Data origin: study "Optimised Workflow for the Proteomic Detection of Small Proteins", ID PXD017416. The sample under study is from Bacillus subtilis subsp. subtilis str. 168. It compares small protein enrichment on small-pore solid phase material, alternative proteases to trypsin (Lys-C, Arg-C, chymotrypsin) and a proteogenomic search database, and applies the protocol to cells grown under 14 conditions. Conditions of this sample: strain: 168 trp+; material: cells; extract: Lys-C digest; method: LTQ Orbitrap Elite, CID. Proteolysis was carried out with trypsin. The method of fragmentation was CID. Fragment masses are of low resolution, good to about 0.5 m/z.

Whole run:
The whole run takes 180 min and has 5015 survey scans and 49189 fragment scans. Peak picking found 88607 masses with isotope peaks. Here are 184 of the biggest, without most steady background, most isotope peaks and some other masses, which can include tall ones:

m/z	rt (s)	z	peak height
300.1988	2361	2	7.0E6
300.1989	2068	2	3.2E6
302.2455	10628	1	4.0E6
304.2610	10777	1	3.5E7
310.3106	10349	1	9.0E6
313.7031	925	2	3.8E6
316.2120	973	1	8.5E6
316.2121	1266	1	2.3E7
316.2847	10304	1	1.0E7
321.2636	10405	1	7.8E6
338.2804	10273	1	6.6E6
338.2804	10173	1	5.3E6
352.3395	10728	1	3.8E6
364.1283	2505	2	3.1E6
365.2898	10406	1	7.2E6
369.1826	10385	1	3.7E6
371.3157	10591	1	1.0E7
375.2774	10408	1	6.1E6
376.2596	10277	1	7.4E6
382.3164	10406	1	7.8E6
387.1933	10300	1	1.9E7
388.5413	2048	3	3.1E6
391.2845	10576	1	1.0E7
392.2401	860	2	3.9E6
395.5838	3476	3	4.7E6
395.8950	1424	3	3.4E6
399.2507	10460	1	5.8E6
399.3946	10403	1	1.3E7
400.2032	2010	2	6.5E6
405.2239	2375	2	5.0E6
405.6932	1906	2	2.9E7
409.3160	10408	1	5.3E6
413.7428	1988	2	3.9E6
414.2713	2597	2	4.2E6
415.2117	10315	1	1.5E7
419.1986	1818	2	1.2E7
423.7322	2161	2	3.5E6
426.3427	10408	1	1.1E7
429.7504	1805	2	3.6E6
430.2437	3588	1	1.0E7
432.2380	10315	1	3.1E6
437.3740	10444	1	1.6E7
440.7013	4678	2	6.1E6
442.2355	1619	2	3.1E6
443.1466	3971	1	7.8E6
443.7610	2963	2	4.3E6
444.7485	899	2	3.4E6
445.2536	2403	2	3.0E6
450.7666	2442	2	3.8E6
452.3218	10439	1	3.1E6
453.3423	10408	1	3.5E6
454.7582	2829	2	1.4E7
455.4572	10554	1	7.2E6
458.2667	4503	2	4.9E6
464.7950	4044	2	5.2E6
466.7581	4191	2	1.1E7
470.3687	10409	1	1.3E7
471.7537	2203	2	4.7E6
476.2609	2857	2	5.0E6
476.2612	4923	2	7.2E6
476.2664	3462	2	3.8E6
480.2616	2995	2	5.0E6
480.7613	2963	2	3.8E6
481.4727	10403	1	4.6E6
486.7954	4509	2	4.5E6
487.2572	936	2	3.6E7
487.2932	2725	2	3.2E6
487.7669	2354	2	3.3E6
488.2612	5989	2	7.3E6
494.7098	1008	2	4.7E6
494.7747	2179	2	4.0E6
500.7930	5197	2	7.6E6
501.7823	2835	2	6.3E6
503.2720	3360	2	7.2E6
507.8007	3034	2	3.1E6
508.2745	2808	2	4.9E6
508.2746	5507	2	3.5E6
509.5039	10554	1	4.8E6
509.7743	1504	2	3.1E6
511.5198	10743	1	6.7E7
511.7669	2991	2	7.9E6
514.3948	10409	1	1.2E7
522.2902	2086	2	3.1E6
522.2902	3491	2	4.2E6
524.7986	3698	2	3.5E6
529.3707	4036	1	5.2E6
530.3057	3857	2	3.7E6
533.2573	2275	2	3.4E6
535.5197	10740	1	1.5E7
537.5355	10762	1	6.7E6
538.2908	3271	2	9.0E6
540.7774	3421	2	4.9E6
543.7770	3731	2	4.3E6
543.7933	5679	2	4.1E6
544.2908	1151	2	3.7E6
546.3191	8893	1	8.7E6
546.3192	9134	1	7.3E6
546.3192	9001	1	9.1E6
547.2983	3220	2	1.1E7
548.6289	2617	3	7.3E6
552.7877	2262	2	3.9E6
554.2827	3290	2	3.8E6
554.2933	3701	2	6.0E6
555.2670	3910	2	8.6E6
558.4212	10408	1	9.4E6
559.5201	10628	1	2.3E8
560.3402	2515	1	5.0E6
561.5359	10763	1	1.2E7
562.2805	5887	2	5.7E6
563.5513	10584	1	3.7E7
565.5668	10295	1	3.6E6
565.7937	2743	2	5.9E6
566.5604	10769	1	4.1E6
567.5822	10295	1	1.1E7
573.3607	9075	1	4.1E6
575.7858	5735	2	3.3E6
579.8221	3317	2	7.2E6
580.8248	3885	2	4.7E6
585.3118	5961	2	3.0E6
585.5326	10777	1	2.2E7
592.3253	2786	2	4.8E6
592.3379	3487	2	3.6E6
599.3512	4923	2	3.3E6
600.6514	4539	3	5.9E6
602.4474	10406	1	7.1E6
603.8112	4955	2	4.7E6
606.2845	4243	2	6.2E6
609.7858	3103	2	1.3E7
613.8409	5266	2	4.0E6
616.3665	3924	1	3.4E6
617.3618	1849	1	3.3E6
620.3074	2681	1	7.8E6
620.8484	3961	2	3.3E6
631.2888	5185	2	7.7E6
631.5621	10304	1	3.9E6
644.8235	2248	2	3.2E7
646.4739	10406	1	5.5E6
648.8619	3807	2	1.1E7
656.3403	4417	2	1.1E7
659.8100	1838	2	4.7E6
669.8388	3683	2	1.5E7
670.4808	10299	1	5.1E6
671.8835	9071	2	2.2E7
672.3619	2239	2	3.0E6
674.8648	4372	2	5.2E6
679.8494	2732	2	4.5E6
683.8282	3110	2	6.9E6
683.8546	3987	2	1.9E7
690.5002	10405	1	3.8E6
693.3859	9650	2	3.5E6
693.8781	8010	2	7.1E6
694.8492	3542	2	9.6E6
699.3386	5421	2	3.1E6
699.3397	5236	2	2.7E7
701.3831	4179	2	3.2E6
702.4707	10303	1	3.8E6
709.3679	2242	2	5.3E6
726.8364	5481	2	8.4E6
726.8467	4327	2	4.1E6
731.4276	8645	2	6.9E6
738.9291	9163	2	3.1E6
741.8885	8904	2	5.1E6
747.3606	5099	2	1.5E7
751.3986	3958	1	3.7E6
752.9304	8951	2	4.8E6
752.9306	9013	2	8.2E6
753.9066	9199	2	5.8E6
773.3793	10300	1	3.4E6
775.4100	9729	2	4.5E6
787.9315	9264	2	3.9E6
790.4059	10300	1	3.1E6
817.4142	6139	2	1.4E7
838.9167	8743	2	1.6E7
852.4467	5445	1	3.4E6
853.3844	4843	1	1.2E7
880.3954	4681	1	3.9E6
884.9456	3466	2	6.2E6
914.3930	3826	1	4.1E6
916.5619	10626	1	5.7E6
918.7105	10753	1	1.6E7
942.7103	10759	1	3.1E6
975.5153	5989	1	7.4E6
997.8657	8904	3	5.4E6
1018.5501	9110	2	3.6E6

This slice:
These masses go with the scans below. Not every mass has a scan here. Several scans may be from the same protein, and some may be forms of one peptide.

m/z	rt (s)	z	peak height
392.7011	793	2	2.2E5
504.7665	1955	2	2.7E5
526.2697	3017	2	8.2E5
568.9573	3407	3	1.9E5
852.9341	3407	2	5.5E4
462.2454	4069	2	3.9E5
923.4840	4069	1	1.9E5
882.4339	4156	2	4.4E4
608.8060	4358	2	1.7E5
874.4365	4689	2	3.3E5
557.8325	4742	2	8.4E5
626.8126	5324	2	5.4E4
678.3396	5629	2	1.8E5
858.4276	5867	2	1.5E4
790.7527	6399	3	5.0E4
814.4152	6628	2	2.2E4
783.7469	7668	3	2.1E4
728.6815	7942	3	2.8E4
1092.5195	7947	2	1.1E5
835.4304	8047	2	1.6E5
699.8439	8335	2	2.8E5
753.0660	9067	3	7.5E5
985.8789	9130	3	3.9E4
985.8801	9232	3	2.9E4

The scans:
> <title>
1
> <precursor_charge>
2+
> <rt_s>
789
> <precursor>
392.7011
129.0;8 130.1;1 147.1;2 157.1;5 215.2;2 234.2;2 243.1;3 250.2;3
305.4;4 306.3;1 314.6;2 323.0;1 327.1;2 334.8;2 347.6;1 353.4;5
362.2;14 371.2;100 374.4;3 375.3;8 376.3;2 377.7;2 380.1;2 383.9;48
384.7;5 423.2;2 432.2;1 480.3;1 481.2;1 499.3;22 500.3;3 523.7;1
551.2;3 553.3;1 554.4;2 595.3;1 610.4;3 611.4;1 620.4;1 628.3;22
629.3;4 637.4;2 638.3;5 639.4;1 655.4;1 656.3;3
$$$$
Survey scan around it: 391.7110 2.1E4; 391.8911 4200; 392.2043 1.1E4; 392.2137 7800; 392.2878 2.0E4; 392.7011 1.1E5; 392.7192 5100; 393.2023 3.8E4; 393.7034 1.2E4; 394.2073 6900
Putative peptide: [+43.0058]-IEHGASK
Match probability: 0.85
Other possibilities: something else - 0.15
Source protein: Iron-sulfur cluster assembly protein SufD (sufD, O32165)
Assignments:
mz,ion
157.1,b1
234.2,y2
250.2,y5²⁺
314.6,y6²⁺
362.2,y4
383.9,prec-H2O²⁺
423.2,b3
499.3,y5
500.3,y5 13C
551.2,b5
628.3,y6
629.3,y6 13C
638.3,b6
639.4,b6 13C

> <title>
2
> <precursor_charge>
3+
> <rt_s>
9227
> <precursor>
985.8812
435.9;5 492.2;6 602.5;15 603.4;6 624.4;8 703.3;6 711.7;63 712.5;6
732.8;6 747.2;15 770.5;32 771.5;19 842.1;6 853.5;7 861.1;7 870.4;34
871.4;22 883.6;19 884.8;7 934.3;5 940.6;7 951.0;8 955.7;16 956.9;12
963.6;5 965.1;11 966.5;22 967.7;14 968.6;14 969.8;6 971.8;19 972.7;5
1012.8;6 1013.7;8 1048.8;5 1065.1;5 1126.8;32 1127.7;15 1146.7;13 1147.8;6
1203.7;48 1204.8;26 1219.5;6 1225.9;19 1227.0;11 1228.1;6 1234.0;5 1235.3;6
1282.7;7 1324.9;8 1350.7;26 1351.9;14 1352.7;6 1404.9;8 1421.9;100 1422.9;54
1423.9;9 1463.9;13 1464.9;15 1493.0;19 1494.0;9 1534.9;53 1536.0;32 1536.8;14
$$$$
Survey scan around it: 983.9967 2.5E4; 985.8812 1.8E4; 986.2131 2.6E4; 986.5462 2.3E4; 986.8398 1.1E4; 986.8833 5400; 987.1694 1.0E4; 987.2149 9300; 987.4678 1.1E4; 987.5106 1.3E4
Putative peptide: [+43.0058]-EEAERLVIYGFLAPVVNELPIEGVKK
Match probability: 0.80
Other possibilities: something else - 0.20
Source protein: Iron-sulfur cluster assembly protein SufD (sufD, O32165), if the peptide is right
Assignments:
mz,ion
435.9,b7²⁺
602.5,b10²⁺
711.7,y13²⁺
747.2,y14²⁺
770.5,y7
853.5,b7-NH3
870.4,b7
871.4,b7 13C
883.6,y8
884.8,y8 13C
955.7,a8
963.6,b17-H2O²⁺
966.5,b8-NH3
967.7,b8-NH3 13C
1126.8,y10
1127.7,y10 13C
1146.7,b9
1147.8,b9 13C
1203.7,b10
1204.8,b10 13C
1225.9,y11
1227.0,y11 13C
1282.7,b23-H2O²⁺
1324.9,y12
1350.7,b11
1351.9,b11 13C
1404.9,y13-NH3
1421.9,y13
1422.9,y13 13C
1463.9,b12
1493.0,y14
1494.0,y14 13C
1534.9,b13
1536.0,b13 13C

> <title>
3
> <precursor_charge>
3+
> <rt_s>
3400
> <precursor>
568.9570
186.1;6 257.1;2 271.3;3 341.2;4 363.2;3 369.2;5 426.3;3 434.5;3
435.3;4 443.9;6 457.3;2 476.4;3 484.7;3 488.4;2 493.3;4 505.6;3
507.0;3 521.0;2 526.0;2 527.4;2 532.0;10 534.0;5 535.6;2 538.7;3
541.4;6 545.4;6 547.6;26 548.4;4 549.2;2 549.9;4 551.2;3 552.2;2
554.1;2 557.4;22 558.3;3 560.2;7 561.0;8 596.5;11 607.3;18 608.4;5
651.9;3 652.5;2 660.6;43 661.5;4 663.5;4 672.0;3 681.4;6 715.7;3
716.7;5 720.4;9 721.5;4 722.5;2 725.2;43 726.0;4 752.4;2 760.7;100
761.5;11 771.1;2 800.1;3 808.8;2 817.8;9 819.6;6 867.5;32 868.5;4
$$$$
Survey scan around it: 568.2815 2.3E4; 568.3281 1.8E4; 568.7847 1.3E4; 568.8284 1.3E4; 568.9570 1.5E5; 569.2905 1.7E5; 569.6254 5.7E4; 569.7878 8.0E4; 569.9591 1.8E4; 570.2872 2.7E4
Putative peptide: ANAEQESRVLMLSEK
Match probability: 0.99
Source protein: Iron-sulfur cluster assembly protein SufD (sufD, O32165)
Assignments:
mz,ion
186.1,b2
257.1,b3
363.2,y3
476.4,y4
493.3,b9²⁺
532.0,y9²⁺
549.9,b10²⁺
596.5,y10²⁺
607.3,y5
608.4,y5 13C
660.6,y11²⁺
720.4,y6
721.5,y6 13C
725.2,y12²⁺
760.7,y13²⁺
817.8,y14²⁺
819.6,y7

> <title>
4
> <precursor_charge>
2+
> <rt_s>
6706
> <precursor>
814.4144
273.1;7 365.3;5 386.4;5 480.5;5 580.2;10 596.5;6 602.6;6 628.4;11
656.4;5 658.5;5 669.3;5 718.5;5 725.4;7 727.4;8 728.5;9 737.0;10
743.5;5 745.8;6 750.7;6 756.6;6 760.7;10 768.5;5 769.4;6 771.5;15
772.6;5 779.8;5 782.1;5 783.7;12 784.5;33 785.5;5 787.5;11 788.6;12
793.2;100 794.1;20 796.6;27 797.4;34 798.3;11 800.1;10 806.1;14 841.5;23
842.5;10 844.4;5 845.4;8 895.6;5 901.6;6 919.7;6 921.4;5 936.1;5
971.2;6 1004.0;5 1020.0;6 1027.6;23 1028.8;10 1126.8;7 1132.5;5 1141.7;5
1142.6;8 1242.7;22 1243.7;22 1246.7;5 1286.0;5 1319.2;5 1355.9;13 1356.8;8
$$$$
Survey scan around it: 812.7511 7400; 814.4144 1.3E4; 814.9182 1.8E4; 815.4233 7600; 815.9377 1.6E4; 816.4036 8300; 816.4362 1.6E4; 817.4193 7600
Putative peptide: [+43.0058]-TKITNWNFTNFAK
Match probability: 0.65
Other possibilities: TK[+43.0058]ITNWNFTNFAK - 0.25; something else - 0.10
Source protein: Iron-sulfur cluster assembly protein SufD (sufD, O32165)
Assignments (best match):
mz,ion
273.1,b2
365.3,y3
386.4,b3
580.2,y5
727.4,y6
769.4,b6-H2O
787.5,b6
841.5,y7
842.5,y7 13C
901.6,b7
1027.6,y8
1028.8,y8 13C
1132.5,b9-NH3
1141.7,y9
1242.7,y10
1246.7,b10-NH3
1355.9,y11
1356.8,y11 13C

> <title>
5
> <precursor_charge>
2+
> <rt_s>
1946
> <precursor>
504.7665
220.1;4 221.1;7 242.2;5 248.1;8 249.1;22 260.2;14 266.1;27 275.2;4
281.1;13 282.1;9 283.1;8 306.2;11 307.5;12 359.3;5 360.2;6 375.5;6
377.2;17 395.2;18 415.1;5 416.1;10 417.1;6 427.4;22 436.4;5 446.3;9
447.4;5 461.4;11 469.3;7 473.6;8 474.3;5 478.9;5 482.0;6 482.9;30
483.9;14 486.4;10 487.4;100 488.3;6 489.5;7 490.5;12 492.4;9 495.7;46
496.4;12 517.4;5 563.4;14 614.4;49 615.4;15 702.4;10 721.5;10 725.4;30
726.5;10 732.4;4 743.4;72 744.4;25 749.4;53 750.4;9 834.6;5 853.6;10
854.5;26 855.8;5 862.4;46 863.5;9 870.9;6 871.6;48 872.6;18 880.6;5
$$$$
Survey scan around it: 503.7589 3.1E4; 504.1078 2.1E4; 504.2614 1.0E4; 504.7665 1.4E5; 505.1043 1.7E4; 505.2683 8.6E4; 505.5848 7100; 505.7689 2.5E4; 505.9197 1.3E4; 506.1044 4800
Putative peptide: HQEPAWLK
Match probability: 0.99
Source protein: Iron-sulfur cluster assembly protein SufD (sufD, O32165)
Assignments:
mz,ion
242.2,y2-H2O
248.1,b2-H2O
249.1,b2-NH3
260.2,y2
266.1,b2
377.2,b3-H2O
395.2,b3
436.4,y7²⁺
446.3,y3
474.3,b4-H2O
492.4,b4
495.7,prec-H2O²⁺
517.4,y4
563.4,b5
614.4,y5
615.4,y5 13C
725.4,y6-H2O
726.5,y6-H2O 13C
732.4,b6-NH3
743.4,y6
744.4,y6 13C
749.4,b6
750.4,b6 13C
862.4,b7
863.5,b7 13C
871.6,y7
872.6,y7 13C

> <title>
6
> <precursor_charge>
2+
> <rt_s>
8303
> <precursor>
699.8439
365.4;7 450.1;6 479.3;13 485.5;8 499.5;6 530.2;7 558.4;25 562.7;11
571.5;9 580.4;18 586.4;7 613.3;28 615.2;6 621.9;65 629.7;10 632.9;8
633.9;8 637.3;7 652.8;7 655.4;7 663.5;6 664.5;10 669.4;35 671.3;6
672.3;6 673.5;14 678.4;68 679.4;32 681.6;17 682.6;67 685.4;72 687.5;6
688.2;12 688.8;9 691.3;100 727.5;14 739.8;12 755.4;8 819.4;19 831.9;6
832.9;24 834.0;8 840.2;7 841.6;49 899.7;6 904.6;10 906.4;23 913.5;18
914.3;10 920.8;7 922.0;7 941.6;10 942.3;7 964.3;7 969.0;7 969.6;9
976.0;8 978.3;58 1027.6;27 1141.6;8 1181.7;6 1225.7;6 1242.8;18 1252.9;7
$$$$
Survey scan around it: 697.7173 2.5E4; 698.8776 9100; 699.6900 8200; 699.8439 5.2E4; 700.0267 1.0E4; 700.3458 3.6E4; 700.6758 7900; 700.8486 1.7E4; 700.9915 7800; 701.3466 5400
Putative peptide: [+43.0058]-ITNWNFTNFAK
Match probability: 0.85
Other possibilities: something else - 0.15
Source protein: Iron-sulfur cluster assembly protein SufD (sufD, O32165)
Assignments:
mz,ion
365.4,y3
479.3,y4
530.2,a4
558.4,b4
571.5,y9²⁺
580.4,y5
621.9,y10²⁺
655.4,b5-NH3
672.3,b5
691.3,prec-H2O²⁺
727.5,y6
819.4,b6
841.6,y7
1027.6,y8
1141.6,y9
1181.7,b9
1225.7,y10-NH3
1242.8,y10
1252.9,b10

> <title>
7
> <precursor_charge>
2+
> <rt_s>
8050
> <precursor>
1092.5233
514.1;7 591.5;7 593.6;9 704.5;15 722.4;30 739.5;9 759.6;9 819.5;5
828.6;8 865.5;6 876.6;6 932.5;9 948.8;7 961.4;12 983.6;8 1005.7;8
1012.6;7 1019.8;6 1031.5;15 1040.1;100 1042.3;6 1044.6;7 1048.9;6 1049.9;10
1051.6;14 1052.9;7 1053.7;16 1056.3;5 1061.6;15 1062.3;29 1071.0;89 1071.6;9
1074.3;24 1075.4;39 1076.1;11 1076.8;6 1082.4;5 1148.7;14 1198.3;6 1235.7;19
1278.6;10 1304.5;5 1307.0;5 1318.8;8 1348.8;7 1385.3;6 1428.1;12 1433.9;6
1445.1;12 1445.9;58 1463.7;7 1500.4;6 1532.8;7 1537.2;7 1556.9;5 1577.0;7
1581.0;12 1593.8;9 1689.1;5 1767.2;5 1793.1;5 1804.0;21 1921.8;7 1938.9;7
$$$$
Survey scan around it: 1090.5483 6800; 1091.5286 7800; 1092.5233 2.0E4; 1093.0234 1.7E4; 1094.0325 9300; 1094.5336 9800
Putative peptide: [+43.0058]-HTVDNEPLSSLEDLTDEVK
Match probability: 0.85
Other possibilities: something else - 0.15
Source protein: Iron-sulfur cluster assembly protein SufD (sufD, O32165)
Assignments:
mz,ion
591.5,y5
704.5,y6
722.4,b6-NH3
739.5,b6
932.5,b8-NH3
1044.6,y9-NH3
1061.6,y9
1148.7,y10
1235.7,y11
1445.9,y13
1463.7,b13-NH3
1556.9,y14-H2O
1593.8,b14
1804.0,y16
1921.8,b17-NH3
1938.9,b17

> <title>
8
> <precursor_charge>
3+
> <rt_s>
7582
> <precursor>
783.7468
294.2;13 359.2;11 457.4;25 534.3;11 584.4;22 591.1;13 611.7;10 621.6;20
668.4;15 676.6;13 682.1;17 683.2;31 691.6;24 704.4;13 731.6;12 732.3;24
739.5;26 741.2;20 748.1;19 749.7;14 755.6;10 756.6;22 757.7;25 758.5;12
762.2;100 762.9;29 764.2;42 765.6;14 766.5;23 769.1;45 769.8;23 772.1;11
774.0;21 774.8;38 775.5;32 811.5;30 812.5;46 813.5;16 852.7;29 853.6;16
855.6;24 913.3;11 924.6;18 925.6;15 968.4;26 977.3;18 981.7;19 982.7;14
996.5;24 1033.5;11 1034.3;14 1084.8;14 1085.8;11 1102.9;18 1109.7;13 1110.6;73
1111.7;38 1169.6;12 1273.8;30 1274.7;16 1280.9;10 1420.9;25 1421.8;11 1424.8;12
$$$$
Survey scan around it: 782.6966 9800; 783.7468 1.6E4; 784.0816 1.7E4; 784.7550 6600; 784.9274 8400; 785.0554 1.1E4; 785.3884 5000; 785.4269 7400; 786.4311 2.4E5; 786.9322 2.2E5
Putative peptide: [+43.0058]-NLRLQALEQAEDLPMPKPDK
Match probability: 0.50
Other possibilities: something else - 0.50
Source protein: Iron-sulfur cluster assembly protein SufD (sufD, O32165), if the peptide is right
Assignments:
mz,ion
359.2,y3
584.4,y5
591.1,b10²⁺
668.4,b5
731.6,y19³⁺
739.5,b6
749.7,y13²⁺
812.5,y7
813.5,y7 13C
852.7,b7
853.6,b7 13C
981.7,b8
982.7,b8 13C
996.5,b17²⁺
1109.7,b9
1169.6,y10
1424.8,b12

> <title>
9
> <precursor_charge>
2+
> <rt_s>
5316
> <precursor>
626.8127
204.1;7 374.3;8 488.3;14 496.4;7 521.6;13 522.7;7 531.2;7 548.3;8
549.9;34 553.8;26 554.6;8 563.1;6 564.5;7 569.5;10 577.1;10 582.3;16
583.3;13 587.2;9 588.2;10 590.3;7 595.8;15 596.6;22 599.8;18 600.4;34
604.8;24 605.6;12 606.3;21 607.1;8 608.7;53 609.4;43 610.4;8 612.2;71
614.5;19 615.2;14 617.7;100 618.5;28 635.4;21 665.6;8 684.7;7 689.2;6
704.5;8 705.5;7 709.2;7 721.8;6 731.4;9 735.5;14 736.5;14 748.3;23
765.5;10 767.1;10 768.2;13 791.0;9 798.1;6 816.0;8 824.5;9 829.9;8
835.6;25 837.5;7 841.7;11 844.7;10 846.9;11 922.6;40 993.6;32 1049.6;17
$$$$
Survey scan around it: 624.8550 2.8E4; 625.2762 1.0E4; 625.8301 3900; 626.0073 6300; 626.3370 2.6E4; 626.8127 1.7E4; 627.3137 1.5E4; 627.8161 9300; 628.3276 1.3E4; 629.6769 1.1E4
Putative peptide: [+57.0215]-DSASSIFNGIGK
Match probability: 0.60
Other possibilities: something else - 0.40
Source protein: Iron-sulfur cluster assembly protein SufD (sufD, O32165), if the peptide is right
Assignments:
mz,ion
204.1,y2
374.3,y4
488.3,y5
590.3,a6
600.4,b6-H2O
617.7,prec-H2O²⁺
635.4,y6
748.3,y7
765.5,b7
835.6,y8
922.6,y9
993.6,y10
1049.6,b10

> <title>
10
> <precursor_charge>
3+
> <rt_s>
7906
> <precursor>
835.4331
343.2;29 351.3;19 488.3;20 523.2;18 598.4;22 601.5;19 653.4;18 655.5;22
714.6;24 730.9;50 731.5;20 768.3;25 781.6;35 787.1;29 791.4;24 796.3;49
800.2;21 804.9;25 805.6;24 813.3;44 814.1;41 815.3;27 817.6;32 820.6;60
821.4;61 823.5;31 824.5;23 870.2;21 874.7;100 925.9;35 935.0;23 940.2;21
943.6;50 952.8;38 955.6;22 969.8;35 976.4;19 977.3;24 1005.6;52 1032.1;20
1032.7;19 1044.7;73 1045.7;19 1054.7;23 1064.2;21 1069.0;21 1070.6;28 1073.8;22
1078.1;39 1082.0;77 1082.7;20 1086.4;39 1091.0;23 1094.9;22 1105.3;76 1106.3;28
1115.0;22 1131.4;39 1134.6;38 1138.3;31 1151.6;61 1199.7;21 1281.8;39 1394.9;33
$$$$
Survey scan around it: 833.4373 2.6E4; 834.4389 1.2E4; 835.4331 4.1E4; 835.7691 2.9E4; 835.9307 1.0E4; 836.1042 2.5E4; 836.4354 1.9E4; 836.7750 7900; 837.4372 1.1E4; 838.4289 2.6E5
Putative peptide: [+43.0058]-TVVVGRGEQTENFTTQIIHFGK
Match probability: 0.80
Other possibilities: something else - 0.20
Source protein: Iron-sulfur cluster assembly protein SufD (sufD, O32165), if the peptide is right
Assignments:
mz,ion
343.2,b3
351.3,y3
488.3,y4
523.2,y9²⁺
601.5,y5
653.4,y11²⁺
655.5,b6
714.6,y6
730.9,b13²⁺
781.6,b14²⁺
787.1,b21³⁺
925.9,y16²⁺
943.6,y8
952.8,b17²⁺
969.8,b9
1032.1,y18²⁺
1044.7,y9
1045.7,y9 13C
1070.6,b10
1082.0,y19²⁺
1131.4,y20²⁺
1199.7,b11

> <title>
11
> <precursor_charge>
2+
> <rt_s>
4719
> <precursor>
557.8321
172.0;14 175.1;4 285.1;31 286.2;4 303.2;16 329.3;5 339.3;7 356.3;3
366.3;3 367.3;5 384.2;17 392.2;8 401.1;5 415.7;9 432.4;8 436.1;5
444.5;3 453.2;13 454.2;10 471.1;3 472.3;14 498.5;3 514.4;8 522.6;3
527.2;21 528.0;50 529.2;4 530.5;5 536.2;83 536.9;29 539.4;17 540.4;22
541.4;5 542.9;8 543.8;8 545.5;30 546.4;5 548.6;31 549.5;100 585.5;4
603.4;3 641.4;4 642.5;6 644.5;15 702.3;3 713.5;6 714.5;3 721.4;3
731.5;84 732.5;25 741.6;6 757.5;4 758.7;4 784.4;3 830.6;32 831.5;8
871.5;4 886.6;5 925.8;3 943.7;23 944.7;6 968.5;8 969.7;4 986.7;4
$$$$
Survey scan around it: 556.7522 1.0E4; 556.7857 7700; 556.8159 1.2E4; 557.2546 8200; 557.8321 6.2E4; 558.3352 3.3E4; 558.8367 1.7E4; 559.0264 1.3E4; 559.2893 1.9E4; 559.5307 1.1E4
Putative peptide: [+43.0058]-QLVSVIERK
Match probability: 0.90
Source protein: Iron-sulfur cluster assembly protein SufD (sufD, O32165)
Assignments:
mz,ion
172.0,b1
285.1,b2
303.2,y2
356.3,a3
367.3,b3-NH3
384.2,b3
415.7,y7²⁺
432.4,y3
453.2,b4-H2O
472.3,y8²⁺
545.5,y4
546.4,y4 13C
548.6,prec-H2O²⁺
644.5,y5
713.5,y6-H2O
731.5,y6
732.5,y6 13C
830.6,y7
831.5,y7 13C
925.8,y8-H2O
943.7,y8
944.7,y8 13C
968.5,b8
969.7,b8 13C

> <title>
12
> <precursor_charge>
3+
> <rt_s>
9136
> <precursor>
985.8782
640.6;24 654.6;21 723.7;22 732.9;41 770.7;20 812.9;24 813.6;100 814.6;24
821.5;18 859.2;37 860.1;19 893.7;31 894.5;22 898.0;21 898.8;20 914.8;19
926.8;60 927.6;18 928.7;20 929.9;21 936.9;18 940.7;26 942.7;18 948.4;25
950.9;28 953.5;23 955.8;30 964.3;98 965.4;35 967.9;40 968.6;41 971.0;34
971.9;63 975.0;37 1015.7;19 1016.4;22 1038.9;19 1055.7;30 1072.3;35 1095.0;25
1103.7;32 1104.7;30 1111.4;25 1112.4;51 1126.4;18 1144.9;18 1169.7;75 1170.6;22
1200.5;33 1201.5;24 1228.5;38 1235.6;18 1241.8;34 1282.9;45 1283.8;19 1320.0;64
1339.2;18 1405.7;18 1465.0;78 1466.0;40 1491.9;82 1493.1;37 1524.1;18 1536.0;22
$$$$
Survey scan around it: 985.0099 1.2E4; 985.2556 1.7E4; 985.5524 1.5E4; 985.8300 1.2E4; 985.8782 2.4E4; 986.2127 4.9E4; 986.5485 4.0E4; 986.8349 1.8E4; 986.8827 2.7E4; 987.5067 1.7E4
Putative peptide: EEAERLVIYGFLAPVVNELPIEGVK[+43.0058]K
Match probability: 0.90
Source protein: Iron-sulfur cluster assembly protein SufD (sufD, O32165)
Assignments:
mz,ion
654.6,b11²⁺
732.9,y13²⁺
813.6,y7
814.6,y7 13C
926.8,y8
927.6,y8 13C
940.7,b8
1015.7,b18²⁺
1055.7,y9
1072.3,b19²⁺
1103.7,b9
1169.7,y10
1170.6,y10 13C
1241.8,b22²⁺
1320.0,b24²⁺
1465.0,y13
1466.0,y13 13C
1491.9,b13
1493.1,b13 13C
1536.0,y14

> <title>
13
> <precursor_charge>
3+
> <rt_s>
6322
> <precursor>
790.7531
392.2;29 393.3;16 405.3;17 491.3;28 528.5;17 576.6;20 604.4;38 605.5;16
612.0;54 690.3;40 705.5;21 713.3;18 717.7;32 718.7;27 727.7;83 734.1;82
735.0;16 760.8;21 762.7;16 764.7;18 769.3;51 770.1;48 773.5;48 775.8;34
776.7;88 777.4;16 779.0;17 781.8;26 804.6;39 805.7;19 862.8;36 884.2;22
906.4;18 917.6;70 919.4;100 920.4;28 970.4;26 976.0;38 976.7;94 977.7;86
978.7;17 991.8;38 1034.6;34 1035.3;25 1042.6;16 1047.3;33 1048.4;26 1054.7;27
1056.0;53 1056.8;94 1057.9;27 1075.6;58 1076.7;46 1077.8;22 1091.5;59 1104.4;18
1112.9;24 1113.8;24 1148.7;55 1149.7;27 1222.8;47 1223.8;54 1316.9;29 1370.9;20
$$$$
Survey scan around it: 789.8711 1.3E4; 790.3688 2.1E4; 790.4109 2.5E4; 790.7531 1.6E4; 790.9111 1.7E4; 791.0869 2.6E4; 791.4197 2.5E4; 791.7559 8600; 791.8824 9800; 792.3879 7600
Putative peptide: [+43.0058]-TLYVQRDQTPAHLSLSQELK
Match probability: 0.80
Other possibilities: something else - 0.20
Source protein: Iron-sulfur cluster assembly protein SufD (sufD, O32165), if the peptide is right
Assignments:
mz,ion
604.4,y5
605.5,y5 13C
612.0,y11²⁺
727.7,b12²⁺
804.6,y7
805.7,y7 13C
884.2,b15²⁺
917.6,y8
919.4,b7
920.4,b7 13C
976.0,y17²⁺
991.8,b17²⁺
1054.7,y9
1056.0,b18²⁺
1112.9,b19²⁺
1148.7,b9
1149.7,b9 13C
1222.8,y11
1316.9,b11

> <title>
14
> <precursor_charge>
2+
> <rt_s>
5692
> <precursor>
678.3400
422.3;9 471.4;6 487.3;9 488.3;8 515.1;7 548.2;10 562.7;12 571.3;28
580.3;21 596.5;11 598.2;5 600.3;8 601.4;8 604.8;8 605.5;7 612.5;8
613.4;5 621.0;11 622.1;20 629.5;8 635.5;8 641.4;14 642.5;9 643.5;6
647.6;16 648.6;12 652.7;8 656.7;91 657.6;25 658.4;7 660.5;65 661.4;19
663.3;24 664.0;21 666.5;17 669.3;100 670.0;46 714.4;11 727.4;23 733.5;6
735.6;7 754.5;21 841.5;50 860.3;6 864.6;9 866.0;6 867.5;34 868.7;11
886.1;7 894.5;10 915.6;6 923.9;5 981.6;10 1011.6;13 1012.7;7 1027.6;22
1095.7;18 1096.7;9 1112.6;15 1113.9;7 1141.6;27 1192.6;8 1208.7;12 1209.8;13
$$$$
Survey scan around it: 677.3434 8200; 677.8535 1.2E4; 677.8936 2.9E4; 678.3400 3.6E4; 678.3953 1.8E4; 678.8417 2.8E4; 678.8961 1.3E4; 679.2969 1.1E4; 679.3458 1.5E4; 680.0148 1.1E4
Relative to scan 6, the neutral mass is about 43.01 Da lighter. The peaks in common include that scan's y5, y6, y7, y8, y9, y9²⁺ and y10²⁺. Moved by the same mass: that scan's b5 to 629.5, b10 to 1209.8.
Putative peptide: ITNWNFTNFAK
Match probability: 0.99
Source protein: Iron-sulfur cluster assembly protein SufD (sufD, O32165)
Assignments:
mz,ion
487.3,a4
571.3,y9²⁺
580.3,y5
612.5,b5-NH3
622.1,y10²⁺
629.5,b5
669.3,prec-H2O²⁺
727.4,y6
841.5,y7
1027.6,y8
1141.6,y9
1192.6,b10-NH3
1209.8,b10

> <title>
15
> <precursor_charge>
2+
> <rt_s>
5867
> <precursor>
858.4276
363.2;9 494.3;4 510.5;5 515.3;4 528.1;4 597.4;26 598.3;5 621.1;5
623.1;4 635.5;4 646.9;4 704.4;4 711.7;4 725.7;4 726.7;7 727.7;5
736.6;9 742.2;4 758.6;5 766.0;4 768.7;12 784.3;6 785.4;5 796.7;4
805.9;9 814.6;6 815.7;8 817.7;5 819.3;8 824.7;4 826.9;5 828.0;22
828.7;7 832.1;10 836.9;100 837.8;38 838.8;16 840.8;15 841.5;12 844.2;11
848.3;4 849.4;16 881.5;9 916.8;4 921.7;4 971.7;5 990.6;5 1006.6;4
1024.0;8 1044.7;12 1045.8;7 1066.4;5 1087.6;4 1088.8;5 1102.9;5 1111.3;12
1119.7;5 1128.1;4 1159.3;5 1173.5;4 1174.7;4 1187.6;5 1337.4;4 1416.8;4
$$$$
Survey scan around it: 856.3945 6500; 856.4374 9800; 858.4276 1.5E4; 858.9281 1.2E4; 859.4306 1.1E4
Putative peptide: LSVDQEYLK[+43.0058]SFSEK
Match probability: 0.90
Source protein: Iron-sulfur cluster assembly protein SufD (sufD, O32165)
Assignments:
mz,ion
363.2,y3
510.5,y4
515.3,a5
597.4,y5
598.3,y5 13C
758.6,y12²⁺
768.7,y6
849.4,prec-H2O²⁺
881.5,y7
1044.7,y8
1045.8,y8 13C
1119.7,b9
1416.8,y11

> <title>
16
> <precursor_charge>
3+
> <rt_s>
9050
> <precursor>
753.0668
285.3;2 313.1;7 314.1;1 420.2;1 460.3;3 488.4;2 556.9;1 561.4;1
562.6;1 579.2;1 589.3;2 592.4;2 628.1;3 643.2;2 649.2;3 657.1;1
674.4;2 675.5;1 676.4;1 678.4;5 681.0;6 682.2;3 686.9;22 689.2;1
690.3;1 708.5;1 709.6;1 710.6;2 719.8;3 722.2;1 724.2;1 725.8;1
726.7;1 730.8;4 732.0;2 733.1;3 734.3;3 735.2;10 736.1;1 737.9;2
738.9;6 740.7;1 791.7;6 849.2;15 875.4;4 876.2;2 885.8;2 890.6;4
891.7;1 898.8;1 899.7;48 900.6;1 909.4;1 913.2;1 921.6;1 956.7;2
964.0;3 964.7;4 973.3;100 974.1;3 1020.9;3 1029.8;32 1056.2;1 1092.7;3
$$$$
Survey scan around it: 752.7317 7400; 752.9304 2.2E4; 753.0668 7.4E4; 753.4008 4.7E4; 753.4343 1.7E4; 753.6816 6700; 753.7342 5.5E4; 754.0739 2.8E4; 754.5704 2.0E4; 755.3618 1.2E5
Putative peptide: [+43.0058]-GVIFTDILTAAREHSDLVEK
Match probability: 0.85
Other possibilities: something else - 0.15
Source protein: Iron-sulfur cluster assembly protein SufD (sufD, O32165)
Assignments:
mz,ion
313.1,b3
460.3,b4
488.4,y4
628.1,y11²⁺
649.2,y17³⁺
678.4,y12²⁺
686.9,y18³⁺
719.8,y19³⁺
735.2,y13²⁺
791.7,y14²⁺
849.2,y15²⁺
890.6,y16-H2O²⁺
899.7,y16²⁺
964.0,y17-H2O²⁺
973.3,y17²⁺
1029.8,y18²⁺

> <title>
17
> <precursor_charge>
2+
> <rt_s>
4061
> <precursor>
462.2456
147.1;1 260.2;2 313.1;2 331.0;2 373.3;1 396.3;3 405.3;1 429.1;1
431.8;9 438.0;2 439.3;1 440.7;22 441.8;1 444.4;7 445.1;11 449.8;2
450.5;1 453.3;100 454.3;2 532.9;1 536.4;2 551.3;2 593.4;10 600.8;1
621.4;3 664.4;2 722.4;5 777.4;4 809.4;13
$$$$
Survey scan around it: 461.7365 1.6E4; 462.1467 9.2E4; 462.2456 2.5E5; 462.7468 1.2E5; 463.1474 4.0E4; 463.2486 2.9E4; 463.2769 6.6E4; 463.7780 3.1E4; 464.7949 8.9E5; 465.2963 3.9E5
Putative peptide: [+43.0058]-ASEGYILK
Match probability: 0.85
Other possibilities: something else - 0.15
Source protein: Iron-sulfur cluster assembly protein SufD (sufD, O32165)
Assignments:
mz,ion
147.1,y1
260.2,y2
313.1,b3-H2O
373.3,y3
396.3,y7-H2O²⁺
453.3,prec-H2O²⁺
536.4,y4
593.4,y5
664.4,b6
722.4,y6
777.4,b7
809.4,y7

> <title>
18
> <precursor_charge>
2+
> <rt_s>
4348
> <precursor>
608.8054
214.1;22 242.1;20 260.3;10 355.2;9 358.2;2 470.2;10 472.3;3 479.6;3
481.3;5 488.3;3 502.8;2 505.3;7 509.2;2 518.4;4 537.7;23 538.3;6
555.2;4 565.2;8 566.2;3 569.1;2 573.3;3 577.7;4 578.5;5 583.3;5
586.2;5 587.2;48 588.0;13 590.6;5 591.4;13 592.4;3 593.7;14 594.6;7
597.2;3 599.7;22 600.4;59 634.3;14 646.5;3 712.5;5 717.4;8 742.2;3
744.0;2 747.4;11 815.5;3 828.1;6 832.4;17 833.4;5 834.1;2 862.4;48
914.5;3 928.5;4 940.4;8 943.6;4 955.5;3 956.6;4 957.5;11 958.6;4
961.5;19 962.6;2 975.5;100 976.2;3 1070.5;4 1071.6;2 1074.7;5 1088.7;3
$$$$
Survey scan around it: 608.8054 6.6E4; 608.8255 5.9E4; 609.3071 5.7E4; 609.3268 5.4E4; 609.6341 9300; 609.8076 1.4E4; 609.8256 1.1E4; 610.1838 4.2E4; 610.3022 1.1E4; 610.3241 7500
Putative peptide: [+57.0215]-ALIDIENEDK
Match probability: 0.40
Other possibilities: something else - 0.60
Source protein: Iron-sulfur cluster assembly protein SufD (sufD, O32165), if the peptide is right
Assignments:
mz,ion
214.1,a2
242.1,b2
355.2,b3
470.2,b4
505.3,y4
583.3,b5
599.7,prec-H2O²⁺
634.3,y5
712.5,b6
747.4,y6
862.4,y7
955.5,b8
957.5,y8-H2O
958.6,y8-H2O 13C
975.5,y8
1088.7,y9

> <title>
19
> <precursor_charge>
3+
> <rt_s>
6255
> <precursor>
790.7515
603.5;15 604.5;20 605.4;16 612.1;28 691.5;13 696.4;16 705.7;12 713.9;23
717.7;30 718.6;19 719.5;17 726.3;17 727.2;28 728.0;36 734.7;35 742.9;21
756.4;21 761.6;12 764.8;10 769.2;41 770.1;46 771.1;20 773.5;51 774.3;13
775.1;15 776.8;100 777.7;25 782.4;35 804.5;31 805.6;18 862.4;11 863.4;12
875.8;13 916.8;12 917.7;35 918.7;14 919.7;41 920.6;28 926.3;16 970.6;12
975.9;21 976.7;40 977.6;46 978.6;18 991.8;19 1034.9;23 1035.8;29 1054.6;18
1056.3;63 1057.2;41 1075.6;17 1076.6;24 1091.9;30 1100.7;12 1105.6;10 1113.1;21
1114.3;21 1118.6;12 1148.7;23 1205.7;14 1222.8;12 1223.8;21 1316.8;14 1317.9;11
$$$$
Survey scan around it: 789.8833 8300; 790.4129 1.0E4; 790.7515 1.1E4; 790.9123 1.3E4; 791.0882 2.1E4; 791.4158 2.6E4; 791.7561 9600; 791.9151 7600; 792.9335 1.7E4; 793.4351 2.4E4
Putative peptide: [+43.0058]-TLYVQRDQTPAHLSLSQELK
Match probability: 0.80
Other possibilities: something else - 0.20
Source protein: Iron-sulfur cluster assembly protein SufD (sufD, O32165), if the peptide is right
Assignments:
mz,ion
604.5,y5
612.1,y11²⁺
717.7,y6 or y13-H2O²⁺
775.1,b13-H2O²⁺ or y14-H2O²⁺
804.5,y7 or b6
862.4,y15²⁺
917.7,y8
918.7,y8 13C
919.7,b7
920.6,b7 13C
926.3,y16²⁺
975.9,y17²⁺
991.8,b17²⁺
1054.6,y9
1056.3,b18²⁺
1148.7,b9
1222.8,y11
1316.8,b11
1317.9,b11 13C

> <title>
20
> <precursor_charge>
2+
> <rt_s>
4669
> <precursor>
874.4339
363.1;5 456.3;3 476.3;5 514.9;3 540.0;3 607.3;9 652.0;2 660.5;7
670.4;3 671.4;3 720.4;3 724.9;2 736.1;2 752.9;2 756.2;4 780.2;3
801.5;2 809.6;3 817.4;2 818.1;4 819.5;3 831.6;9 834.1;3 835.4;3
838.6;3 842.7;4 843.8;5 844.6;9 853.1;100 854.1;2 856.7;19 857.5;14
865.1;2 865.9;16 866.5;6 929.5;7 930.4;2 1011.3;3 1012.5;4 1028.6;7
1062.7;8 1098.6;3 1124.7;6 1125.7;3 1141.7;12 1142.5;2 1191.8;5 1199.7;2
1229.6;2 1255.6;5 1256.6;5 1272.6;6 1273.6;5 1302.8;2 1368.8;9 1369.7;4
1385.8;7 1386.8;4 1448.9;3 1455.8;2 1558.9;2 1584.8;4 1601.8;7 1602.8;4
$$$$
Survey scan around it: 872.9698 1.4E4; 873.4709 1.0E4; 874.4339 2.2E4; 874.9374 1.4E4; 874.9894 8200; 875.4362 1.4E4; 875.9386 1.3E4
Relative to scan 3, this peptide measures about 43.00 Da heavier. Recurring here: scan 3's y4, y5, y6, y7 and y11²⁺.
Putative peptide: [+43.0058]-ANAEQESRVLMLSEK
Match probability: 0.85
Other possibilities: something else - 0.15
Source protein: Iron-sulfur cluster assembly protein SufD (sufD, O32165)
Assignments:
mz,ion
476.3,y4
607.3,y5
660.5,y11²⁺
720.4,y6
819.5,y7
929.5,b8
930.4,b8 13C
1028.6,b9
1062.7,y9
1124.7,b10-NH3
1125.7,b10-NH3 13C
1141.7,b10
1142.5,b10 13C
1191.8,y10
1255.6,b11-NH3
1256.6,b11-NH3 13C
1272.6,b11
1273.6,b11 13C
1302.8,y11-NH3
1368.8,b12-NH3
1369.7,b12-NH3 13C
1385.8,b12
1386.8,b12 13C
1448.9,y12
1455.8,b13-NH3
1584.8,b14-NH3
1601.8,b14
1602.8,b14 13C

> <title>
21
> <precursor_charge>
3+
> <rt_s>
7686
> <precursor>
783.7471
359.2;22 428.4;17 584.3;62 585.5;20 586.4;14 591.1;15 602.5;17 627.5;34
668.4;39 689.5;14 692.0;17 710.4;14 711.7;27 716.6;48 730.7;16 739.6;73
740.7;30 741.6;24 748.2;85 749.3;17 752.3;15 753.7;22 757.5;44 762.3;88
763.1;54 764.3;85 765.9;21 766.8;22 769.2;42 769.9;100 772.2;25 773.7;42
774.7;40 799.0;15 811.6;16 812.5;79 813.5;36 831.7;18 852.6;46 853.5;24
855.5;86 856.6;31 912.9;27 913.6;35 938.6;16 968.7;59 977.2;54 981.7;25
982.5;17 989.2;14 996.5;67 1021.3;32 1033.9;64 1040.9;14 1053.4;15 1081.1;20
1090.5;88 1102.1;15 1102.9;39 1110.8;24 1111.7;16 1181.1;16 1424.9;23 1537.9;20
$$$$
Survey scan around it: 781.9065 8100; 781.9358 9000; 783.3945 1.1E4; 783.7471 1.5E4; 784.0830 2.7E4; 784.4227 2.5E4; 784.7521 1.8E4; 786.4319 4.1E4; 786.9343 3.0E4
Putative peptide: [+43.0058]-NLRLQALEQAEDLPMPKPDK
Match probability: 0.65
Other possibilities: something else - 0.35
Source protein: Iron-sulfur cluster assembly protein SufD (sufD, O32165), if the peptide is right
Assignments:
mz,ion
359.2,y3
584.3,y5
591.1,b10²⁺
668.4,b5
739.6,b6
740.7,b6 13C
769.9,b13²⁺
812.5,y7
813.5,y7 13C
852.6,b7
853.5,b7 13C
981.7,b8
982.5,b8 13C
996.5,b17²⁺
1102.1,b19²⁺
1424.9,b12
1537.9,b13

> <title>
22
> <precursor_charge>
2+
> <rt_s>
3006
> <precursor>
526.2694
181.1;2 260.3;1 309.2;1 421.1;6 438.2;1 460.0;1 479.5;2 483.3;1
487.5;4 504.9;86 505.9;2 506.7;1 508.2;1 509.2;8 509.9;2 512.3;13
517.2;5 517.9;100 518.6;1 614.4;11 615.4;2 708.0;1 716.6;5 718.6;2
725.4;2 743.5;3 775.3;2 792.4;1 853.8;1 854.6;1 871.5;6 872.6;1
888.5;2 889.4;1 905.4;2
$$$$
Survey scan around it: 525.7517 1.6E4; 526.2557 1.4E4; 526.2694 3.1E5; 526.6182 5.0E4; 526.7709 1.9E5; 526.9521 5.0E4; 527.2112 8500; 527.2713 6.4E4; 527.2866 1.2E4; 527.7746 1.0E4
Relative to scan 5, this peptide measures about 43.01 Da heavier. The peaks in common include scan 5's y2, y5, y6 and y7. Moved by the same mass: scan 5's b6 to 792.4, b7 to 905.4.
Putative peptide: [+43.0058]-HQEPAWLK
Match probability: 0.90
Source protein: Iron-sulfur cluster assembly protein SufD (sufD, O32165)
Assignments:
mz,ion
260.3,y2
421.1,b3-NH3
614.4,y5
615.4,y5 13C
743.5,y6
792.4,b6
871.5,y7
872.6,y7 13C
905.4,b7

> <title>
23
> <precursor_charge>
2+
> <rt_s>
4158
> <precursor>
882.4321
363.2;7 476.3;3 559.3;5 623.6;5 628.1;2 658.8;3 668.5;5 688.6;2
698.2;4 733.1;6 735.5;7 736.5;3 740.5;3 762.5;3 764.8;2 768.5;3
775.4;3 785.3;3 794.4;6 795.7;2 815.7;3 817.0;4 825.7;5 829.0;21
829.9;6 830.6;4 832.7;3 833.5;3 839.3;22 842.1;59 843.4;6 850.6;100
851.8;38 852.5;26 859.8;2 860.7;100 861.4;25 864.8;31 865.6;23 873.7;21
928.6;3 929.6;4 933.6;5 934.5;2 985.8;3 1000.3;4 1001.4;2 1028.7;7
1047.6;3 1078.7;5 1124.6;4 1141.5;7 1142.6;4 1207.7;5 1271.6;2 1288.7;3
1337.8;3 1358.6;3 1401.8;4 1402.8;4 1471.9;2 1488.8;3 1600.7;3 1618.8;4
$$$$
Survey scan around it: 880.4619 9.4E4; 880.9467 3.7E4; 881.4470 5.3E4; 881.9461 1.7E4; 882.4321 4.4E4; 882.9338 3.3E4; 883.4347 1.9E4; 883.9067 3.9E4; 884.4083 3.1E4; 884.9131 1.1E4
Putative peptide: [+43.0058]-ANAEQESRVLM[+15.9949]LSEK
Match probability: 0.40
Other possibilities: something else - 0.60
Source protein: Iron-sulfur cluster assembly protein SufD (sufD, O32165), if the peptide is right
Assignments:
mz,ion
363.2,y3
476.3,y4
623.6,y5
733.1,y12²⁺
768.5,y13²⁺
825.7,y14²⁺
873.7,prec-H2O²⁺
929.6,b8
1028.7,b9
1078.7,y9
1124.6,b10-NH3
1207.7,y10
1271.6,b11-NH3
1288.7,b11
1401.8,b12
1402.8,b12 13C
1471.9,b13-NH3
1488.8,b13
1600.7,b14-NH3

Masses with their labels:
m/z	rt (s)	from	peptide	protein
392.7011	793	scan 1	[+43.0058]-IEHGASK	sufD
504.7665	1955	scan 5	HQEPAWLK	sufD
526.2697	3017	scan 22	[+43.0058]-HQEPAWLK	sufD
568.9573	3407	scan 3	ANAEQESRVLMLSEK	sufD
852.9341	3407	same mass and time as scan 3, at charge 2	ANAEQESRVLMLSEK	sufD
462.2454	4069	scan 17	[+43.0058]-ASEGYILK	sufD
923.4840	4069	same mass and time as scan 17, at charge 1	[+43.0058]-ASEGYILK	sufD
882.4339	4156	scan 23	[+43.0058]-ANAEQESRVLM[+15.9949]LSEK (only a guess)	sufD, if the peptide is right
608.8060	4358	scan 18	[+57.0215]-ALIDIENEDK (only a guess)	sufD, if the peptide is right
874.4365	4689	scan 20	[+43.0058]-ANAEQESRVLMLSEK	sufD
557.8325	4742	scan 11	[+43.0058]-QLVSVIERK	sufD
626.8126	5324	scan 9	[+57.0215]-DSASSIFNGIGK (uncertain)	sufD, if the peptide is right
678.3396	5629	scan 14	ITNWNFTNFAK	sufD
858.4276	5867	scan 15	LSVDQEYLK[+43.0058]SFSEK	sufD
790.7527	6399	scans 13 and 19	[+43.0058]-TLYVQRDQTPAHLSLSQELK (uncertain)	sufD, if the peptide is right
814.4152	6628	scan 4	[+43.0058]-TKITNWNFTNFAK (site uncertain)	sufD
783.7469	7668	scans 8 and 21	[+43.0058]-NLRLQALEQAEDLPMPKPDK (uncertain)	sufD, if the peptide is right
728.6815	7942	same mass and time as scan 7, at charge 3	[+43.0058]-HTVDNEPLSSLEDLTDEVK	sufD
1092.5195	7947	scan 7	[+43.0058]-HTVDNEPLSSLEDLTDEVK	sufD
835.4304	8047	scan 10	[+43.0058]-TVVVGRGEQTENFTTQIIHFGK (uncertain)	sufD, if the peptide is right
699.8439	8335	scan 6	[+43.0058]-ITNWNFTNFAK	sufD
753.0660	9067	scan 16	[+43.0058]-GVIFTDILTAAREHSDLVEK	sufD
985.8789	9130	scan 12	EEAERLVIYGFLAPVVNELPIEGVK[+43.0058]K	sufD
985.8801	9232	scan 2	[+43.0058]-EEAERLVIYGFLAPVVNELPIEGVKK (uncertain)	sufD, if the peptide is right

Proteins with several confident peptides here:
- Scans 1, 3, 4, 5, 6, 7, 11, 12, 14, 15, 16, 17, 20 and 22: 11 peptides of Iron-sulfur cluster assembly protein SufD (sufD, O32165). These scans cover residues 7-28, 49-80, 113-132, 312-319, 337-358 and 401-435 of its 437 residues. Scans 2, 8, 9, 10, 13, 18, 19, 21 and 23 may belong here too.